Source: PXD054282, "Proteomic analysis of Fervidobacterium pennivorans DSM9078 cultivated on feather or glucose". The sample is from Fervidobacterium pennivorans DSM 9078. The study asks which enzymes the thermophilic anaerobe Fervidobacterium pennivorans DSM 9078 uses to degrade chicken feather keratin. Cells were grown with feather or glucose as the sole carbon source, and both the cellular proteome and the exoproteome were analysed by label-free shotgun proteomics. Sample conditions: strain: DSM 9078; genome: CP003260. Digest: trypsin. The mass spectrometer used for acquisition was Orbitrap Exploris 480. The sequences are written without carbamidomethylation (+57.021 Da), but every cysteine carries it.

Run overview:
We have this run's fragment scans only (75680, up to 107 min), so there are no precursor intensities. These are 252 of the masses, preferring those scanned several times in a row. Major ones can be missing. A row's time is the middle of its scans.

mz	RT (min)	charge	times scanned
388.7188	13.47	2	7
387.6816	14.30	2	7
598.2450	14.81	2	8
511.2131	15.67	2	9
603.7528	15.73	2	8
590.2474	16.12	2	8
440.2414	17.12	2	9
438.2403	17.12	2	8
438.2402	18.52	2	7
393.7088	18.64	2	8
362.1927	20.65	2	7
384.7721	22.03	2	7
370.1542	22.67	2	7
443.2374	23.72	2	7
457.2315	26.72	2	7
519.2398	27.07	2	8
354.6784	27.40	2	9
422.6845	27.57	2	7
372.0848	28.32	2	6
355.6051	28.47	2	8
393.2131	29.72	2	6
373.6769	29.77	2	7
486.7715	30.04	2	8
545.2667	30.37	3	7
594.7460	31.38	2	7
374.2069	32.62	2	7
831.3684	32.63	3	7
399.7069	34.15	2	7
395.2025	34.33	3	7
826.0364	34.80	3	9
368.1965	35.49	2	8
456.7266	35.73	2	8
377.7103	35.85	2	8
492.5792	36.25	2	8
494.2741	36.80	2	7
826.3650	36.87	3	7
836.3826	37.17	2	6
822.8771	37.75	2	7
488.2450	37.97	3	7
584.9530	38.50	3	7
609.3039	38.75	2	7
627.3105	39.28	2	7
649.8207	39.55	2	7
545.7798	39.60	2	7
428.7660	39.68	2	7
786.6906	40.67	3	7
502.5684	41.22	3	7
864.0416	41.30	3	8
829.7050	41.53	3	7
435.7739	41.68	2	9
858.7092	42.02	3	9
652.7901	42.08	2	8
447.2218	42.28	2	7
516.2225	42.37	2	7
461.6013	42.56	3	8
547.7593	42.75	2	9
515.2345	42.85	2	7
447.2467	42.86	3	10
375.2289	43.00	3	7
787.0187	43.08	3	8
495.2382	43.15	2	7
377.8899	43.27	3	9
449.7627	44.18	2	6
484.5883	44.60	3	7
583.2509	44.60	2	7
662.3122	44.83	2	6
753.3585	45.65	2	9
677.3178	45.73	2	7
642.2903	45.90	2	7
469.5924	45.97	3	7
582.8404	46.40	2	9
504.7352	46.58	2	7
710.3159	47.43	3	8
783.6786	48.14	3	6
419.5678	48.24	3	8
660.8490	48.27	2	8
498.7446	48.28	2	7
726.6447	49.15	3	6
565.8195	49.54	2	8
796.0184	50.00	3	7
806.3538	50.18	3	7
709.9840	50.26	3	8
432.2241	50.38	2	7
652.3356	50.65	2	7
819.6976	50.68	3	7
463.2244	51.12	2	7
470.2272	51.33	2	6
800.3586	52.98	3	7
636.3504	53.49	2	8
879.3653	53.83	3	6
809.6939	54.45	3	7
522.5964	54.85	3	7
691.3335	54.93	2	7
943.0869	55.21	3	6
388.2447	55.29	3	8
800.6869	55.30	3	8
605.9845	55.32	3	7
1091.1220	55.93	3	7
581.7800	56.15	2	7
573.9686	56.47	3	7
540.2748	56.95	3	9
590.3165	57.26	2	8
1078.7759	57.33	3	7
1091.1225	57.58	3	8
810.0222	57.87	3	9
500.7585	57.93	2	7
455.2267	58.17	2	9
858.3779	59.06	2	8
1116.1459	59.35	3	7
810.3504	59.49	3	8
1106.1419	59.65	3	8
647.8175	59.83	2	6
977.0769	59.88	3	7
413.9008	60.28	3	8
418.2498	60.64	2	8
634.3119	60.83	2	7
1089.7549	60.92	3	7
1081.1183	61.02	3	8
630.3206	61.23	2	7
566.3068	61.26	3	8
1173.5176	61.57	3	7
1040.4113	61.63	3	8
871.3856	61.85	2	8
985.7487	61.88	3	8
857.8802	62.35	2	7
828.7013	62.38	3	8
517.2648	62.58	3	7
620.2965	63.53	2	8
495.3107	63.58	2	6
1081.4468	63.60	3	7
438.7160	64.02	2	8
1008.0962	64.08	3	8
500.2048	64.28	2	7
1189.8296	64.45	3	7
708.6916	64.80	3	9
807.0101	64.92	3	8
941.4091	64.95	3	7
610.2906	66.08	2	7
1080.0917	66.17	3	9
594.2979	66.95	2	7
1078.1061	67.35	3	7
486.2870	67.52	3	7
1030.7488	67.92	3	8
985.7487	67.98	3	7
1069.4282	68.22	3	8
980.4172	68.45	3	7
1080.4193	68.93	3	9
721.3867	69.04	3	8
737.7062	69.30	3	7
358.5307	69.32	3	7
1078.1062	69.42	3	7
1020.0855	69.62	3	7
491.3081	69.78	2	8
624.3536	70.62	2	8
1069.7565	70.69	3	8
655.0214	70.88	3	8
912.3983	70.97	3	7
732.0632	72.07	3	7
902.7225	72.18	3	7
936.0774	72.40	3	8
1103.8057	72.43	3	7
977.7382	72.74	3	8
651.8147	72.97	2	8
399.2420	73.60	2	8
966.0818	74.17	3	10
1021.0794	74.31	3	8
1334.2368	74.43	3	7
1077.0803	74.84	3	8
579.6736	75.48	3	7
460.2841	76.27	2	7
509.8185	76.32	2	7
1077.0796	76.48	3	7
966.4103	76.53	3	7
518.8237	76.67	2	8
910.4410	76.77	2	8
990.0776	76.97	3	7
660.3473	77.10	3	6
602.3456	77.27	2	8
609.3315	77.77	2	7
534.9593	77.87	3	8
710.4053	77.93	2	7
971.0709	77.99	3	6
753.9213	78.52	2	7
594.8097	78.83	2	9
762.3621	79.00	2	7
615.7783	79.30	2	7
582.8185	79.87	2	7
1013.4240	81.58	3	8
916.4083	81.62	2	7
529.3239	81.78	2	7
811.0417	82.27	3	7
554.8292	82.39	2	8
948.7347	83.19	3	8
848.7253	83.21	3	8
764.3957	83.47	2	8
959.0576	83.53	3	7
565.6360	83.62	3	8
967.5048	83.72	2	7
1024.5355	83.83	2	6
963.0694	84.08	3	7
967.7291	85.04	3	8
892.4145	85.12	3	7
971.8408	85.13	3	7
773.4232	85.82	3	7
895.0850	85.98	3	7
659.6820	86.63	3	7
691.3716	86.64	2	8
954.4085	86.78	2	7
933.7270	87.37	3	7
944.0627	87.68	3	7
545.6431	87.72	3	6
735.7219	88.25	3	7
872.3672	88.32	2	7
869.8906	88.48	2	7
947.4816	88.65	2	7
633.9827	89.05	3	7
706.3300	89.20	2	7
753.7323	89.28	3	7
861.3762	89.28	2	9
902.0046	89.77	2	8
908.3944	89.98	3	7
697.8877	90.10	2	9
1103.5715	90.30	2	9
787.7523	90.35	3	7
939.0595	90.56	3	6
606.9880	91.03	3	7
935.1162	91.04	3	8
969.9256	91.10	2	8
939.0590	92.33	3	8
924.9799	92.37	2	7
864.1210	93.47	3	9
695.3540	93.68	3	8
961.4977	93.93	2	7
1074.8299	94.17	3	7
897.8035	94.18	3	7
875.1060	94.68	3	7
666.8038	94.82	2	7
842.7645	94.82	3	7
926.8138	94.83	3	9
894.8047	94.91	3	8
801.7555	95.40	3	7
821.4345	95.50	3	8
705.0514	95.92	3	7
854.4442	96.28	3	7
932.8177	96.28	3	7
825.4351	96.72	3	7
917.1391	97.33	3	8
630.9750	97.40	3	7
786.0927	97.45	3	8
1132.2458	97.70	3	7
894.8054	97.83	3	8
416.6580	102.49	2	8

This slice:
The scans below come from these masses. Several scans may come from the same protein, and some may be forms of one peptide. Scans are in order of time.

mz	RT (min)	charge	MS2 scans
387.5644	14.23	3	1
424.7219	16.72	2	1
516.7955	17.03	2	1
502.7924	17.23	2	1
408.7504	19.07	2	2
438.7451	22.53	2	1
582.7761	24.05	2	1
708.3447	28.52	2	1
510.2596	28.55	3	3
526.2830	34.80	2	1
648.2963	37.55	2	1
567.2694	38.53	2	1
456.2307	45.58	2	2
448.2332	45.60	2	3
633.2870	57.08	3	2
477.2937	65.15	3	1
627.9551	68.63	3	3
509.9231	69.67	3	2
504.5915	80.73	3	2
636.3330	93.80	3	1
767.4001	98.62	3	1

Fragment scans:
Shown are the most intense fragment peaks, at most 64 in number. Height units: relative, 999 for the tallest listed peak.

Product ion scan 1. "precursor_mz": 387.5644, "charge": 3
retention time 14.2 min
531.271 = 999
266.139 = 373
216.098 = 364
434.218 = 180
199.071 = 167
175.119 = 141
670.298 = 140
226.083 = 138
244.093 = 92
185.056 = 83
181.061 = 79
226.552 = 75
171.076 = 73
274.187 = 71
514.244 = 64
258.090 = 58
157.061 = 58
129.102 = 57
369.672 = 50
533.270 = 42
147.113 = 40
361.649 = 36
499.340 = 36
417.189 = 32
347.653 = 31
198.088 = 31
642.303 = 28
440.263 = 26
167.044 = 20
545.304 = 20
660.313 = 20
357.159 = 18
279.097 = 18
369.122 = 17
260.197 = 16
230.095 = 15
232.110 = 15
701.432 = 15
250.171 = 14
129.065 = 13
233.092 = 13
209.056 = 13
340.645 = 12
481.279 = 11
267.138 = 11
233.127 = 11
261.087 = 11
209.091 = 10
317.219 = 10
Peptide candidates:
* KAPYTTPVKR [90%]
Matched peaks: 175.119 y1, 499.340 y4, 701.432 y6, 250.171 y4++, 481.279 y8++

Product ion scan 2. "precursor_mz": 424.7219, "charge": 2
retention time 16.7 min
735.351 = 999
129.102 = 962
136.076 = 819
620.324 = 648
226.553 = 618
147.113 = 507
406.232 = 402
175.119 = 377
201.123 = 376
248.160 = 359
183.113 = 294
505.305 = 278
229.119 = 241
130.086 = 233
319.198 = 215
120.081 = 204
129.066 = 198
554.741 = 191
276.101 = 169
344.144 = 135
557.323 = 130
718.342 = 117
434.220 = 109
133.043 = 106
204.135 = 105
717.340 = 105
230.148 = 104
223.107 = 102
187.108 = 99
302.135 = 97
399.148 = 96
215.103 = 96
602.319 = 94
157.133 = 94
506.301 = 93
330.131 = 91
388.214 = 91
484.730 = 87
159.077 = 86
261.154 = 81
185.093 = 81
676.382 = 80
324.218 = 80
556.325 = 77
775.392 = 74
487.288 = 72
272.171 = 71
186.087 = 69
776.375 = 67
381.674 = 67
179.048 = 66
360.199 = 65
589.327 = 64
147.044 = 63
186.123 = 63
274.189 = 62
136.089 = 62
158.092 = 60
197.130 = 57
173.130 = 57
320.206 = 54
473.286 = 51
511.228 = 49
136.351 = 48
Peptide candidates:
* LDDVSATK [99%]
Matched peaks: 735.351 y7, 129.102 y1-H2O, 620.324 y6, 147.113 y1, 406.232 y4, 201.123 a2, 248.160 y2, 229.119 b2, 130.086 y1-NH3, 319.198 y3, 344.144 b3, 717.340 y7-H2O, 230.148 y2-H2O, 187.108 VS internal, 302.135 DVS internal, 215.103 DV internal, 602.319 y6-H2O, 330.131 DDV internal, 388.214 y4-H2O, 159.077 SA internal, 487.288 y5-H2O

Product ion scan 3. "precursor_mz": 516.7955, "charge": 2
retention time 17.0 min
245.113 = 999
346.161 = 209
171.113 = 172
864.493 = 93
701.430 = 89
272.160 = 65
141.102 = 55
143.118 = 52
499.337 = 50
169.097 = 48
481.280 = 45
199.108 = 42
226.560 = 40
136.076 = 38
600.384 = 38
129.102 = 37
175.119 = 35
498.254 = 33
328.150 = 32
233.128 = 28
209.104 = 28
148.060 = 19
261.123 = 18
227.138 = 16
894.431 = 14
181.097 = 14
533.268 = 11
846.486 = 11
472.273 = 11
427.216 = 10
Relative to scan 1, the neutral mass is about 128.09 Da lighter. The peaks in common include that scan's y1, y4, y6 and y8++.
Peptide candidates:
* APYTTPVKR [99%]
Matched peaks: 864.493 y7, 701.430 y6, 141.102 a2, 499.337 y4, 169.097 b2, 481.280 y8++, 136.076 imm(Y), 600.384 y5, 175.119 y1, 846.486 y7-H2O, 472.273 y8-H2O++

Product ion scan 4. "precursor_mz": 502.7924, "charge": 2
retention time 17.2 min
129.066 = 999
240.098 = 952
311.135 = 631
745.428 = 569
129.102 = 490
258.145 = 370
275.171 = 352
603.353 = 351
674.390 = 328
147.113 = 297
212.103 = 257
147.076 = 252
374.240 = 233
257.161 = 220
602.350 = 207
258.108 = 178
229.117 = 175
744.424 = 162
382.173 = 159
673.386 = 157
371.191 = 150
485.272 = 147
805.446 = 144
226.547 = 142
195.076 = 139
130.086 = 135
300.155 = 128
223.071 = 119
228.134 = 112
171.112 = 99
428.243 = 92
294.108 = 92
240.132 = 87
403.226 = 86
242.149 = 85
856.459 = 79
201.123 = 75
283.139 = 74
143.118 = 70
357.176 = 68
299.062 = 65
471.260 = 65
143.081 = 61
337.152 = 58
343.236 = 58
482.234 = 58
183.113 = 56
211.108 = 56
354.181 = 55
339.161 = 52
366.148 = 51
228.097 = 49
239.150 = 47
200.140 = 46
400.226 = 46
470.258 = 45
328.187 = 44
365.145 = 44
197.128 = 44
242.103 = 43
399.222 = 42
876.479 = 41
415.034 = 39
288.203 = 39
Peptide candidates:
* KAPYTTPVK [90%]
Matched peaks: 129.102 y1-H2O, 147.113 y1, 805.446 y7, 130.086 y1-NH3, 403.226 y7++, 343.236 y3, 183.113 b2-NH3, 200.140 b2, 876.479 y8
Likely interfering peptide: EQAAVEVQK, 2+, precursor 501.27. Ions: 258.108 b2, 275.171 y2, 374.240 y3, 602.350 y5, 673.386 y6, 744.424 y7

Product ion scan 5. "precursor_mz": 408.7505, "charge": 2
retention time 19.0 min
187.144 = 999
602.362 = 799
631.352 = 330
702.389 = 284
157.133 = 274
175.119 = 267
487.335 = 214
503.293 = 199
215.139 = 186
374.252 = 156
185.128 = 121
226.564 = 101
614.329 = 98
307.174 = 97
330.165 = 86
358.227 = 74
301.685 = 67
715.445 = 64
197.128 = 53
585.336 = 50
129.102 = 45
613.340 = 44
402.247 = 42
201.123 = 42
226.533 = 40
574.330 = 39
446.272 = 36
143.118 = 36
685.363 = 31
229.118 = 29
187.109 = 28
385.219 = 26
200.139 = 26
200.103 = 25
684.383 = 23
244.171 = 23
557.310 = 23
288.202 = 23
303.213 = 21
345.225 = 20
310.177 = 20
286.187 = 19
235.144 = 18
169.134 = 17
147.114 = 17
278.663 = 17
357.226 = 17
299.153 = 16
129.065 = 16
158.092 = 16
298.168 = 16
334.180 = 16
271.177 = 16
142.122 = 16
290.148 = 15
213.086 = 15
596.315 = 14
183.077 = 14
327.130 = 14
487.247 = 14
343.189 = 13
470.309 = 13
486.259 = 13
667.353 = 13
Peptide candidates:
* TLDIAKR [99%]
Matched peaks: 187.144 a2, 602.362 y5, 175.119 y1, 487.335 y4, 215.139 b2, 374.252 y3, 330.165 b3, 358.227 y6++, 301.685 y5++, 715.445 y6, 197.128 b2-H2O, 585.336 y5-NH3, 201.123 LD-CO internal, 229.118 LD internal, 200.139 AK internal, 244.171 y4++, 303.213 y2, 286.187 y2-NH3, 357.226 y3-NH3, 158.092 y1-NH3, 470.309 y4-NH3
Likely interfering peptide: LAQTNLR, 2+, precursor 408.24. Ions: 185.128 b2, 288.202 y2, 402.247 y3, 503.293 y4, 631.352 y5, 702.389 y6

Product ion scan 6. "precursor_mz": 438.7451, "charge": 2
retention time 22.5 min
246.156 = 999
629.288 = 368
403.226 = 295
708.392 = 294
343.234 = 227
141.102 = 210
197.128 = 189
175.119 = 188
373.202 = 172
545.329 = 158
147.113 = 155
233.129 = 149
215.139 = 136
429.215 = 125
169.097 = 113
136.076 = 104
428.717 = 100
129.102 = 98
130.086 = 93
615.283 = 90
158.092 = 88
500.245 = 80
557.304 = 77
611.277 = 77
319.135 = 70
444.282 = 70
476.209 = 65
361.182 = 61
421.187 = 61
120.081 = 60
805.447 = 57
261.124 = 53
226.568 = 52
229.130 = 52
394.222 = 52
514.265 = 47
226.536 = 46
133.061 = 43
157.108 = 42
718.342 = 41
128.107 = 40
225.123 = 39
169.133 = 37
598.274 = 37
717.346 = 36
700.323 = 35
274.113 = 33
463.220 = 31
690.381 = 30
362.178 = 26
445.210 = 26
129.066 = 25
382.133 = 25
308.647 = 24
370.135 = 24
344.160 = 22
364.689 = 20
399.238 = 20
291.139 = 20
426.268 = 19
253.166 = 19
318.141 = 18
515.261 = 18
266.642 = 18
Against scan 4, the neutral mass is about 128.09 Da lighter. Shared peaks include scan 4's y1, y3, y7 and y7++.
Peptide candidates:
* APYTTPVK [99%]
Matched peaks: 403.226 y7++, 708.392 y6, 343.234 y3, 141.102 a2, 545.329 y5, 147.113 y1, 169.097 b2, 136.076 imm(Y), 129.102 y1-H2O, 130.086 y1-NH3, 444.282 y4, 805.447 y7, 394.222 y7-H2O++, 463.220 PYTT internal, 690.381 y6-H2O, 426.268 y4-H2O

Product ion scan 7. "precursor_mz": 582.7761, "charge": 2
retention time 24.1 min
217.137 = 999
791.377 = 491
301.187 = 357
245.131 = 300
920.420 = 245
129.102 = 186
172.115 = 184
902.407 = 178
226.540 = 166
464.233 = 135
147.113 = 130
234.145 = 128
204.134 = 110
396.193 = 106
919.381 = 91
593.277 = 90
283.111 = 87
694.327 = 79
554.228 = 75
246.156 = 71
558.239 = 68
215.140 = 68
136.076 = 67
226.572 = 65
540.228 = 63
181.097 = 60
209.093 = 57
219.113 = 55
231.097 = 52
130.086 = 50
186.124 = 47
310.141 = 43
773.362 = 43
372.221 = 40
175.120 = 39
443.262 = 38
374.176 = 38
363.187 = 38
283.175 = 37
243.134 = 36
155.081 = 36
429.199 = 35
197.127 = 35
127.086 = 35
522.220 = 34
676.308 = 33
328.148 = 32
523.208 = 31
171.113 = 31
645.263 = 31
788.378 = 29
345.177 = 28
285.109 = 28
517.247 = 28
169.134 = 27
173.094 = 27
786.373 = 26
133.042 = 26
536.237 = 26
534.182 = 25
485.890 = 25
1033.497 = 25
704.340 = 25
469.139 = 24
Peptide candidates:
* MIEPTETESK [99%]
Matched peaks: 217.137 a2, 791.377 y7, 245.131 b2, 920.420 y8, 129.102 y1-H2O, 902.407 y8-H2O, 464.233 y4, 147.113 y1, 234.145 y2, 396.193 y7++, 593.277 y5, 694.327 y6, 558.239 PTETE internal, 215.140 IE-CO internal, 231.097 TE internal, 130.086 y1-NH3, 310.141 EPT-H2O internal, 773.362 y7-H2O, 374.176 b3, 363.187 y3, 243.134 IE internal, 429.199 PTET internal, 676.308 y6-H2O, 328.148 EPT internal, 345.177 y3-H2O, 1033.497 y9

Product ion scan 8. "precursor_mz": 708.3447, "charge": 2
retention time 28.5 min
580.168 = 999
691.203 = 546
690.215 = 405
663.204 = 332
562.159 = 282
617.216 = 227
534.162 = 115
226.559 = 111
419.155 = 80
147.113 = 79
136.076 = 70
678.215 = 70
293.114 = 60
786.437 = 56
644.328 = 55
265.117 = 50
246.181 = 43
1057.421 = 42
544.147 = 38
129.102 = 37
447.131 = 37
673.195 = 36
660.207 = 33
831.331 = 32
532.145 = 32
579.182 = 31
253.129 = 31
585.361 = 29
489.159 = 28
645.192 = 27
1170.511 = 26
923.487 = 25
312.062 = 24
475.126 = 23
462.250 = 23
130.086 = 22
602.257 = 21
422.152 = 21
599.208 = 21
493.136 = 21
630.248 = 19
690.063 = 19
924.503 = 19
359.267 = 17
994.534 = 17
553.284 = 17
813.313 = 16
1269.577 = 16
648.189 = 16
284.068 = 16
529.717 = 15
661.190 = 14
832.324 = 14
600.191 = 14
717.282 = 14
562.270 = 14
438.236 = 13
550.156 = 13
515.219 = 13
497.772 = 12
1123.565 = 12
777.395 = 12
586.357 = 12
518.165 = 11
Peptide candidates:
* YEEAHSNPELVK [99%]
Matched peaks: 147.113 y1, 136.076 imm(Y), 293.114 b2, 786.437 y7, 265.117 a2, 246.181 y2, 1057.421 b9, 129.102 y1-H2O, 831.331 b7, 585.361 y5, 1170.511 b10, 923.487 y8, 462.250 y8++, 130.086 y1-NH3, 602.257 a5, 422.152 b3, 630.248 b5, 359.267 y3, 994.534 y9, 553.284 y10-H2O++, 813.313 b7-H2O, 1269.577 b11, 717.282 b6, 497.772 y9++, 1123.565 y10

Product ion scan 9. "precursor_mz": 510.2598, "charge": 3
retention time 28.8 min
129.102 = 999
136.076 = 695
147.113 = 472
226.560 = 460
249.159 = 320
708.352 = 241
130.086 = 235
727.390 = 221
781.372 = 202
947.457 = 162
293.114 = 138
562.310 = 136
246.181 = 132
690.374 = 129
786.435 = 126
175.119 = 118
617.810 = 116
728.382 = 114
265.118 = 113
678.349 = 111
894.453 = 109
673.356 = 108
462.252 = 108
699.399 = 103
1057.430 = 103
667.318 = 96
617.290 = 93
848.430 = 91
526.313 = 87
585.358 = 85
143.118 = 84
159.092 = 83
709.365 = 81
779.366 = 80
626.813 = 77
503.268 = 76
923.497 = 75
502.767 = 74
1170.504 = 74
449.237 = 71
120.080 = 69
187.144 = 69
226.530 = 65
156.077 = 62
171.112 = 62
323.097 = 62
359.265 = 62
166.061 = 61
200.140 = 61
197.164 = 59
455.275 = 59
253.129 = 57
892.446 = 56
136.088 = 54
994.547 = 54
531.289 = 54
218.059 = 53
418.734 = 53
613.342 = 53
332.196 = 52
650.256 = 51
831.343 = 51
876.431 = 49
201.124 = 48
Against scan 8, the neutral mass is about 113.08 Da heavier. The peaks in common include scan 8's y1, y2, y3, y5, y7, y8 and y8++. Moved by the same mass: scan 8's b9 to 1170.504 (b10 here).
Peptide candidates:
* IYEEAHSNPELVK [99%]
Matched peaks: 129.102 y1-H2O, 136.076 imm(Y), 147.113 y1, 249.159 a2, 708.352 y12++, 130.086 y1-NH3, 246.181 y2, 786.435 y7, 617.810 y11-H2O++, 462.252 y8++, 699.399 y6, 585.358 y5, 626.813 y11++, 923.497 y8, 1170.504 b10, 359.265 y3

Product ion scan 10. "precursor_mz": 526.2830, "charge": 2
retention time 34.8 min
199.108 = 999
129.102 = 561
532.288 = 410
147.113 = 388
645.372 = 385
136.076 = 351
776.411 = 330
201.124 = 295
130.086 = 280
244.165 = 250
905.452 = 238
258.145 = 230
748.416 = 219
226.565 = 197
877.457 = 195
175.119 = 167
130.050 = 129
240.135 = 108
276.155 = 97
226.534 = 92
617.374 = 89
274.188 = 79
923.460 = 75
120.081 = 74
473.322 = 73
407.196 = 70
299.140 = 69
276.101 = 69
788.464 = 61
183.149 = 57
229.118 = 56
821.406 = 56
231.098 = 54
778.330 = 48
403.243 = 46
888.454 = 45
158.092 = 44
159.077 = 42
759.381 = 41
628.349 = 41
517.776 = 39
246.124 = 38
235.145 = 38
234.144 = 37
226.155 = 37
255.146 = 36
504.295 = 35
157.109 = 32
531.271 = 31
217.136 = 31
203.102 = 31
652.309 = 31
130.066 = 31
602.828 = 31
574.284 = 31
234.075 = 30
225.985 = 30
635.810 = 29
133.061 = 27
Peptide candidates:
* RFVEIMEK [99%]
Matched peaks: 129.102 y1-H2O, 532.288 b4, 147.113 y1, 645.372 b5, 776.411 b6, 130.086 y1-NH3, 905.452 b7, 258.145 y2-H2O, 748.416 a6, 877.457 a7, 276.155 y2, 617.374 a5, 120.081 imm(F), 407.196 y3, 403.243 b3, 759.381 b6-NH3, 628.349 b5-NH3, 504.295 a4

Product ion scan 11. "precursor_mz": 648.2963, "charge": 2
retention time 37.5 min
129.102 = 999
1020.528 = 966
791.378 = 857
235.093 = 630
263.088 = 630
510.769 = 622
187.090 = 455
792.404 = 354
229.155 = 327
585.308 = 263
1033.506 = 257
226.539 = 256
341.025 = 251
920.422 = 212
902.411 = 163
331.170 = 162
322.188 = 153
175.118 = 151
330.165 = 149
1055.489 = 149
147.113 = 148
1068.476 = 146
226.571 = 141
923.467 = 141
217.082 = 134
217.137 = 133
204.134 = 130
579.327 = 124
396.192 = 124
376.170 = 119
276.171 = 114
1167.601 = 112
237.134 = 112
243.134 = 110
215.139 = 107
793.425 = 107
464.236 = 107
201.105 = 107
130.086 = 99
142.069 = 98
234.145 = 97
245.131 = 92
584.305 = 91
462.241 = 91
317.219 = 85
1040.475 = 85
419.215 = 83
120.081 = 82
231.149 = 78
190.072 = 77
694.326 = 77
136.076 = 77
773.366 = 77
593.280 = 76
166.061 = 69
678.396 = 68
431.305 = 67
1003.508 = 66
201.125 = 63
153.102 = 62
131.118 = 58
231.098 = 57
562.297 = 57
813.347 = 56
Against scan 7, the neutral mass is about 131.04 Da heavier. Shared peaks include scan 7's y2, y4, y5, y6, y7, y7++, y8 and y9. Shifted by that mass: that scan's b2 to 376.170 (b3 here).
Peptide candidates:
* MMIEPTETESK [99%]
Matched peaks: 129.102 y1-H2O, 791.378 y7, 235.093 a2, 263.088 b2, 1033.506 y9, 920.422 y8, 902.411 y8-H2O, 147.113 y1, 396.192 y7++, 376.170 b3, 464.236 y4, 130.086 y1-NH3, 234.145 y2, 694.326 y6, 773.366 y7-H2O, 593.280 y5

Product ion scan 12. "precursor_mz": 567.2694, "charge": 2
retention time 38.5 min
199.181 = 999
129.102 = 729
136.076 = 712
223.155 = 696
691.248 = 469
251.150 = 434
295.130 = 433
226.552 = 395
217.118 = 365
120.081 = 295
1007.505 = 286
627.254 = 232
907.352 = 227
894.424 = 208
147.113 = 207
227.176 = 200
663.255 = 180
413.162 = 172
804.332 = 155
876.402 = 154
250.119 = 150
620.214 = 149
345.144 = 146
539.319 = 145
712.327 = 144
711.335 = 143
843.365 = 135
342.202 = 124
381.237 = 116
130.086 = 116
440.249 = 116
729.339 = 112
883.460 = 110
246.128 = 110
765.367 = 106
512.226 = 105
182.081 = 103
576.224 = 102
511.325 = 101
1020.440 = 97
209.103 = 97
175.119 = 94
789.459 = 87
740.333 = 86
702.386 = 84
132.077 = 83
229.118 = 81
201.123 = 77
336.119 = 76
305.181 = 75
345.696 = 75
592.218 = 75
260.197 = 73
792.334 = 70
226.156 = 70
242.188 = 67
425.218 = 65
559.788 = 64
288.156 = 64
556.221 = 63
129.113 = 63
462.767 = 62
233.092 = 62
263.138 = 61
Peptide candidates:
* ILDYGM[Oxidation]HAPT [65%]
Matched peaks: 199.181 a2, 136.076 imm(Y), 217.118 y2, 907.352 y8, 227.176 b2, 413.162 GM[Oxidation]HA internal, 843.365 y8-CH4SO, 342.202 b3, 1020.440 y9, 336.119 DYG internal, 792.334 y7, 425.218 y4, 288.156 y3

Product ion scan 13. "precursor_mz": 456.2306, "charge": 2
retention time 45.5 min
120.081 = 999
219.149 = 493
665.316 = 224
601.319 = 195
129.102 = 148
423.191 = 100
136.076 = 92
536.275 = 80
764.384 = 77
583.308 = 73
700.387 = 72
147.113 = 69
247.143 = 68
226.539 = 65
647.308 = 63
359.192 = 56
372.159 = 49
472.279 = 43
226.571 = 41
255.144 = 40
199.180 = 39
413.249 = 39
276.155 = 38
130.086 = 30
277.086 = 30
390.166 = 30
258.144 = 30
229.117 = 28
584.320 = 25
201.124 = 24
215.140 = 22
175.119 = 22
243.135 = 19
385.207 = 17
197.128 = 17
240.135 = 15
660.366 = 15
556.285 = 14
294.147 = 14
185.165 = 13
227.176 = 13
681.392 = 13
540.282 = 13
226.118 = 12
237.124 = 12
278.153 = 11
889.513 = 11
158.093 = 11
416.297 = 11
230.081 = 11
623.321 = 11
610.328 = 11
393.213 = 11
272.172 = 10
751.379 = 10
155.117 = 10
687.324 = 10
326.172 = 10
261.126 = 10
Peptide candidates:
* FVEIM[Oxidation]EK [99%]
Matched peaks: 120.081 imm(F), 219.149 a2, 665.316 y5, 601.319 y5-CH4SO, 129.102 y1-H2O, 423.191 y3, 536.275 y4, 764.384 y6, 700.387 y6-CH4SO, 147.113 y1, 247.143 b2, 647.308 y5-H2O, 359.192 y3-CH4SO, 372.159 EIM[Oxidation]-H2O internal, 472.279 y4-CH4SO, 276.155 y2, 130.086 y1-NH3, 277.086 M[Oxidation]E internal, 390.166 EIM[Oxidation] internal, 258.144 y2-H2O, 229.117 VE internal, 201.124 VE-CO internal, 215.140 EI-CO internal, 243.135 EI internal, 261.126 IM[Oxidation] internal

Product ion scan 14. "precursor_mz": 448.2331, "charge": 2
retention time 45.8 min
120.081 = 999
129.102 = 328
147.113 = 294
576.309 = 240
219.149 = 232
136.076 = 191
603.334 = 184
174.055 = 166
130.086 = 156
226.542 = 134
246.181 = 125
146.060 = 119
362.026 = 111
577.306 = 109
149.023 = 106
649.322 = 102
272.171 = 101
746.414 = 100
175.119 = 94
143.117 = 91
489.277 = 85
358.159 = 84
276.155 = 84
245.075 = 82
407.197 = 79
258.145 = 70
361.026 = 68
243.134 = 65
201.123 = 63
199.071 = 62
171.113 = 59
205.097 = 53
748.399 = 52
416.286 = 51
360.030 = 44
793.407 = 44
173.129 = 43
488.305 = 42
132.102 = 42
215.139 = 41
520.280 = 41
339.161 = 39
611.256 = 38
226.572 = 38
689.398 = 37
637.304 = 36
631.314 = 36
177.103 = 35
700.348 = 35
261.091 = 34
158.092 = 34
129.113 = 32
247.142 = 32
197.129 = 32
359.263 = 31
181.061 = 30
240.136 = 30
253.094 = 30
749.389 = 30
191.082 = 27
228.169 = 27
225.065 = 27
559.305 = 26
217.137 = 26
Relative to scan 13, the neutral mass is about 16.00 Da lighter. The peaks in common include scan 13's b2, y1 and y2. Moved by the same mass: scan 13's y3 to 407.197, y4 to 520.280, y5 to 649.322, y6 to 748.399.
Peptide candidates:
* FVEIMEK [99%]
Matched peaks: 120.081 imm(F), 129.102 y1-H2O, 147.113 y1, 219.149 a2, 130.086 y1-NH3, 649.322 y5, 489.277 b4, 276.155 y2, 407.197 y3, 258.145 y2-H2O, 748.399 y6, 520.280 y4, 631.314 y5-H2O, 247.142 b2

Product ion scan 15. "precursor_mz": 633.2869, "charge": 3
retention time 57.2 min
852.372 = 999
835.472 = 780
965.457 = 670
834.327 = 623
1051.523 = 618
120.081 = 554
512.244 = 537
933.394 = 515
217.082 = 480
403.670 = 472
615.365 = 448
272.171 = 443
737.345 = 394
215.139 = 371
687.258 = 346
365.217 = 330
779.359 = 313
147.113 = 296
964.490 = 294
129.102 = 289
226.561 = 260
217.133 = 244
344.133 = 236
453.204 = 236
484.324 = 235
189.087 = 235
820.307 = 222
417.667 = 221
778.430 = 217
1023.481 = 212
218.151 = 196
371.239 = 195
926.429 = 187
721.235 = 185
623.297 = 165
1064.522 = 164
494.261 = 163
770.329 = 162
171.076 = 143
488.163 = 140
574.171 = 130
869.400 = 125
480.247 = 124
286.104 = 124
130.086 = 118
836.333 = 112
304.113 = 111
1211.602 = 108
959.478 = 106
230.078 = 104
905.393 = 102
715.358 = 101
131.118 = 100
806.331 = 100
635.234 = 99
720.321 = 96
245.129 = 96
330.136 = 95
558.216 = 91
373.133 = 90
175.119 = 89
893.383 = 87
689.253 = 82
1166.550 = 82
Peptide candidates:
* ICM[Oxidation]HEFVIDNEEFAK [99%]
Matched peaks: 852.372 y7, 965.457 y8, 834.327 b6, 120.081 imm(F), 933.394 b7, 737.345 y6, 687.258 b5, 365.217 y3, 147.113 y1, 129.102 y1-H2O, 344.133 b5++, 417.667 b6++, 218.151 y2, 623.297 y5, 1064.522 y9, 494.261 y4, 770.329 b6-CH4SO, 488.163 DNEE internal, 574.171 CM[Oxidation]HE internal, 869.400 b7-CH4SO, 130.086 y1-NH3, 1211.602 y10, 806.331 a6, 720.321 y6-NH3, 558.216 b4, 373.133 NEE internal

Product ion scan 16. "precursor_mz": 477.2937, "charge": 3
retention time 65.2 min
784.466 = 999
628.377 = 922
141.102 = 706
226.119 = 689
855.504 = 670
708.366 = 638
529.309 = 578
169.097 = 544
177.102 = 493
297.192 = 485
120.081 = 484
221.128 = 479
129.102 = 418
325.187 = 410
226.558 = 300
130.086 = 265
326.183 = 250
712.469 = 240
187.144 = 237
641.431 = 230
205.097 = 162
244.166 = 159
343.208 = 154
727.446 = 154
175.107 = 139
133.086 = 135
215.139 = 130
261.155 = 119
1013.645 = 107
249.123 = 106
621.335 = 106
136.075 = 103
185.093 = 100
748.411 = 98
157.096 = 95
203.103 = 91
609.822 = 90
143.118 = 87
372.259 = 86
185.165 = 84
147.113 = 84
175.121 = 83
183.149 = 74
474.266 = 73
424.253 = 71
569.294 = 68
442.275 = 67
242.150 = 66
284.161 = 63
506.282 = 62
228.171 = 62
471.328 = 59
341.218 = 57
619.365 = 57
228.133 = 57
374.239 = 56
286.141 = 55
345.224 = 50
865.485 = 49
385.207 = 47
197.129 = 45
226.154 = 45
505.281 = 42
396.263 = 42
Peptide candidates:
* TTTLSTIAGLVKPK [90%]
Matched peaks: 129.102 y1-H2O, 130.086 y1-NH3, 712.469 y7, 641.431 y6, 244.166 y2, 175.107 a2, 1013.645 y10, 185.093 b2-H2O, 203.103 b2, 372.259 y3, 147.113 y1, 471.328 y4, 286.141 b3-H2O, 226.154 y2-H2O

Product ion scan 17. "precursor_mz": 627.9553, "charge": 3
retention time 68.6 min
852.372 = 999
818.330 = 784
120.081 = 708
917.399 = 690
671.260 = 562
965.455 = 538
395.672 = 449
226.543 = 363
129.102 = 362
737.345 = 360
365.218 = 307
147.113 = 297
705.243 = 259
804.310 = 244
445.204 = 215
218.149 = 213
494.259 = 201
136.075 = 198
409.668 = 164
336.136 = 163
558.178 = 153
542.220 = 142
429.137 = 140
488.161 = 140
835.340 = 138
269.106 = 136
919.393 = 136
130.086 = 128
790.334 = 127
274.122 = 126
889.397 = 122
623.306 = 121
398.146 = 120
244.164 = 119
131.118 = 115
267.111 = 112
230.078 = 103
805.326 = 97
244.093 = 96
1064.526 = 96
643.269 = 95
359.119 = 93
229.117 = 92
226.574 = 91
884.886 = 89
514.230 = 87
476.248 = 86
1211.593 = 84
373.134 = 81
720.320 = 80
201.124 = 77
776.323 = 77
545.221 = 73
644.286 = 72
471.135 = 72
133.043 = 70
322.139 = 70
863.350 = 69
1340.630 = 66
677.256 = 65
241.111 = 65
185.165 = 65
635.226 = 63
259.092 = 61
Compared with scan 15, this peptide measures about 15.99 Da lighter. Recurring here: scan 15's y3, y4, y5, y6, y7, y8, y9 and y10. Moved by the same mass, divided by the ion's charge: that scan's b4 to 542.220, b5 to 671.260, b5++ to 336.136, b6 to 818.330, b6++ to 409.668.
Peptide candidates:
* ICMHEFVIDNEEFAK [99%]
Matched peaks: 852.372 y7, 818.330 b6, 120.081 imm(F), 917.399 b7, 671.260 b5, 965.455 y8, 129.102 y1-H2O, 737.345 y6, 365.218 y3, 147.113 y1, 218.149 y2, 494.259 y4, 409.668 b6++, 336.136 b5++, 558.178 CMHE internal, 542.220 b4, 429.137 CMH internal, 488.161 DNEE internal, 835.340 y7-NH3, 269.106 MH internal, 130.086 y1-NH3, 790.334 a6, 274.122 b2, 623.306 y5, 398.146 MHE internal, 267.111 HE internal, 230.078 DN internal, 244.093 NE internal, 1064.526 y9, 643.269 a5, 359.119 DNE internal, 229.117 ID internal, 884.886 y14++, 476.248 y4-H2O, 1211.593 y10, 373.134 NEE internal, 720.320 y6-NH3, 201.124 y2-NH3, 133.043 imm(C(cam)), 1340.630 y11, 241.111 MH-CO internal, 259.092 EE internal

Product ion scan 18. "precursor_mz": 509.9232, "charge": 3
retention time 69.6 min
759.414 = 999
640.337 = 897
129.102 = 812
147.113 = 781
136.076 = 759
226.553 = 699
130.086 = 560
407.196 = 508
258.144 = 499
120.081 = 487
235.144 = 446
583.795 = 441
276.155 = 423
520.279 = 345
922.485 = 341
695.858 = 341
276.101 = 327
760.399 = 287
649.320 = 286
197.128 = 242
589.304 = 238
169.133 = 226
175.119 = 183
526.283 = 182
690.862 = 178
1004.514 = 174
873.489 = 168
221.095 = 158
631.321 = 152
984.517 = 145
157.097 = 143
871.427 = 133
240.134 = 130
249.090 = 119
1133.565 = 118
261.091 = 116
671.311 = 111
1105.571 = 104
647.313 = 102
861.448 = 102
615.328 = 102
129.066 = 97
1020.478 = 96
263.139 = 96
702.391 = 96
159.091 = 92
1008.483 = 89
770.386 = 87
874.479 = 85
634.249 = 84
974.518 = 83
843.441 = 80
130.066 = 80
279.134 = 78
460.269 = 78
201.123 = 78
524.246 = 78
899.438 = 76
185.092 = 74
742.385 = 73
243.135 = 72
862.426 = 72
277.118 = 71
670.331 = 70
Relative to scan 10, the neutral mass is about 476.20 Da heavier. The peaks in common include scan 10's y1, y2 and y3. Moved by the same mass: that scan's b4 to 1008.483 (b8 here).
Peptide candidates:
* M[Oxidation]TLDRFVEIMEK [99%]
Matched peaks: 640.337 y10++, 129.102 y1-H2O, 147.113 y1, 130.086 y1-NH3, 407.196 y3, 258.144 y2-H2O, 120.081 imm(F), 583.795 y9++, 276.155 y2, 520.279 y4, 649.320 y5, 526.283 y8++, 690.862 y11++, 221.095 a2, 249.090 b2, 261.091 ME internal, 1008.483 b8, 130.066 y2-NH3++, 185.092 b2-CH4SO, 243.135 EI internal

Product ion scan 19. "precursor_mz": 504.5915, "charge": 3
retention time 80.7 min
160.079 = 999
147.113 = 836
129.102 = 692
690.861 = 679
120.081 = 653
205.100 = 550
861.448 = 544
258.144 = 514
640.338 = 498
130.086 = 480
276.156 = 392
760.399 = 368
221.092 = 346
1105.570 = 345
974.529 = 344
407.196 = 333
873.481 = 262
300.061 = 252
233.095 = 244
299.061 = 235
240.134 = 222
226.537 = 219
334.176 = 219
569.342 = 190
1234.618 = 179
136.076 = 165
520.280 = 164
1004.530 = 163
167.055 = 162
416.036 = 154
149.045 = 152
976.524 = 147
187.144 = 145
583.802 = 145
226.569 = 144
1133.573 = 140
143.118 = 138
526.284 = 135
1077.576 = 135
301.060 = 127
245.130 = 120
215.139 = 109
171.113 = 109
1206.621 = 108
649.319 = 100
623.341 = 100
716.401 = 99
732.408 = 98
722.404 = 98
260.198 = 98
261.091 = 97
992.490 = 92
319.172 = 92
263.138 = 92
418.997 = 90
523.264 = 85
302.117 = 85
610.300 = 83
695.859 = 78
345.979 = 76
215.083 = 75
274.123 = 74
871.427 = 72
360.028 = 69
Against scan 18, this peptide measures about 16.00 Da lighter. Shared peaks include that scan's y2, y3, y4, y5, y8++, y9++, y10++ and y11++. Shifted by that mass: that scan's b2 to 233.095, b8 to 992.490.
Peptide candidates:
* MTLDRFVEIMEK [99%]
Matched peaks: 147.113 y1, 129.102 y1-H2O, 690.861 y11++, 120.081 imm(F), 205.100 a2, 258.144 y2-H2O, 640.338 y10++, 130.086 y1-NH3, 276.156 y2, 1105.570 b9, 407.196 y3, 233.095 b2, 520.280 y4, 187.144 TL-CO internal, 583.802 y9++, 526.284 y8++, 1077.576 a9, 245.130 IM internal, 215.139 TL internal, 649.319 y5, 261.091 ME internal, 992.490 b8, 610.300 b10-NH3++, 215.083 b2-H2O

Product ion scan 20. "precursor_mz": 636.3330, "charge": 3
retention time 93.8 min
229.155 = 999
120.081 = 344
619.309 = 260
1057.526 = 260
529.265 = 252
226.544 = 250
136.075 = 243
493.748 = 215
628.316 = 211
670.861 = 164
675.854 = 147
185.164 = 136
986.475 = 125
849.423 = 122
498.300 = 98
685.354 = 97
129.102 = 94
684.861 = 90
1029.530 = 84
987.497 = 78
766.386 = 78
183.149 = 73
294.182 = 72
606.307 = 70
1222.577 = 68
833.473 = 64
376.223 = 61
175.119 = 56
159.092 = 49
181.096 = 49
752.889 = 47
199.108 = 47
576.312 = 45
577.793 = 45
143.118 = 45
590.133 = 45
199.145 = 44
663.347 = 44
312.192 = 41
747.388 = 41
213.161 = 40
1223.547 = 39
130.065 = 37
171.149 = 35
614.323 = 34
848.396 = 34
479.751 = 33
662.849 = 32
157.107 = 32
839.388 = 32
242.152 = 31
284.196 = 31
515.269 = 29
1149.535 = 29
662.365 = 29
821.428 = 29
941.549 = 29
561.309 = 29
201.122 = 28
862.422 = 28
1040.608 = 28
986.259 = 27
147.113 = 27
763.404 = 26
Peptide candidates:
* RILDYGMHAPTIYFPL [99%]
Matched peaks: 229.155 y2, 120.081 imm(F), 619.309 b11-H2O++, 1057.526 b9, 529.265 b9++, 136.075 imm(Y), 493.748 b8++, 628.316 b11++, 675.854 b12-H2O++, 986.475 b8, 849.423 b7, 498.300 b4, 684.861 b12++, 1029.530 a9, 766.386 b13++, 294.182 PTI-H2O internal, 376.223 y3, 181.096 PT-H2O internal, 199.108 PT internal, 577.793 b10++, 312.192 PTI internal, 821.428 a7

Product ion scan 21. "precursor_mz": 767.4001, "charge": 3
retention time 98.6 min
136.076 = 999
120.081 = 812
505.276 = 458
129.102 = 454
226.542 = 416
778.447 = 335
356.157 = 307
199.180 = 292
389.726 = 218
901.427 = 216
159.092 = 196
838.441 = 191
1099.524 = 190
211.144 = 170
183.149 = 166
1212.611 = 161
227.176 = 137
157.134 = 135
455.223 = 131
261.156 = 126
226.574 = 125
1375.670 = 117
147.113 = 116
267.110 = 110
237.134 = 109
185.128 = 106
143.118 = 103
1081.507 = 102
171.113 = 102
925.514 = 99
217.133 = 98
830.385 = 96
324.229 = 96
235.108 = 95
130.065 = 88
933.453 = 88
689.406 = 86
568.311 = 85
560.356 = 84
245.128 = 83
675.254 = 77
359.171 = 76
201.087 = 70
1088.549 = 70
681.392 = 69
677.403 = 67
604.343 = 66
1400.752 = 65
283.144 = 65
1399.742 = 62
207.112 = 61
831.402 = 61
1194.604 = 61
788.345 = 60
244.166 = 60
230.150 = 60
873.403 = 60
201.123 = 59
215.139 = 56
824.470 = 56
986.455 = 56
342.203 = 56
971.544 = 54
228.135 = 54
Peptide candidates:
* ILDYGMHAPTIYFPLIVHEA [99%]
Matched peaks: 136.076 imm(Y), 120.081 imm(F), 778.447 y7, 356.157 y3, 199.180 a2, 389.726 y7++, 901.427 b8, 1099.524 b10, 211.144 PL internal, 183.149 PL-CO internal, 1212.611 b11, 227.176 b2, 455.223 y4, 1375.670 b12, 267.110 HE internal, 237.134 VH internal, 1081.507 b10-H2O, 925.514 y8, 217.133 FP-CO internal, 830.385 b7, 324.229 PLI internal, 568.311 y5, 560.356 PLIVH internal, 245.128 FP internal, 201.087 y2-H2O, 681.392 y6, 1194.604 b11-H2O, 215.139 TI internal, 342.203 b3

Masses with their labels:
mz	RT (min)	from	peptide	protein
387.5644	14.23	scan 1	KAPYTTPVKR	gcvPB
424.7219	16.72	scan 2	LDDVSATK	gcvPB
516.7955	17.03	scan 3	APYTTPVKR	gcvPB
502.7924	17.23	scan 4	KAPYTTPVK	gcvPB
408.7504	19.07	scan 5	TLDIAKR	gcvPB
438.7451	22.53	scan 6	APYTTPVK	gcvPB
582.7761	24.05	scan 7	MIEPTETESK	gcvPB
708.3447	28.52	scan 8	YEEAHSNPELVK	gcvPB
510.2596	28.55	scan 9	IYEEAHSNPELVK	gcvPB
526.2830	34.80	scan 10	RFVEIMEK	gcvPB
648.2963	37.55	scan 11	MMIEPTETESK	gcvPB
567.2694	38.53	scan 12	ILDYGM[Oxidation]HAPT (uncertain)	gcvPB, if the peptide is right
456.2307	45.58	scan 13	FVEIM[Oxidation]EK	gcvPB
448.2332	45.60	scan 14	FVEIMEK	gcvPB
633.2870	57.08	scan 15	ICM[Oxidation]HEFVIDNEEFAK	gcvPB
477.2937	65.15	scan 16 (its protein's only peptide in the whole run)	TTTLSTIAGLVKPK	Amino acid/amide ABC transporter ATP-binding protein 2, HAAT family (H9UDG9) (rests on one peptide)
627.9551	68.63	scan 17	ICMHEFVIDNEEFAK	gcvPB
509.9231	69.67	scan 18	M[Oxidation]TLDRFVEIMEK	gcvPB
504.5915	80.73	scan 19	MTLDRFVEIMEK	gcvPB
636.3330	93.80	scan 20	RILDYGMHAPTIYFPL	gcvPB
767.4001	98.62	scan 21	ILDYGMHAPTIYFPLIVHEA	gcvPB

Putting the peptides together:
- Scans 1, 2, 3, 4, 5, 6, 7, 8, 9, 10, 11, 13, 14, 15, 17, 18, 19, 20 and 21: 16 peptides of Probable glycine dehydrogenase (decarboxylating) subunit 2 (gcvPB, H9UCE6). These scans cover residues 369-383 and 389-469 of its 477 residues. Scan 12 may belong here too.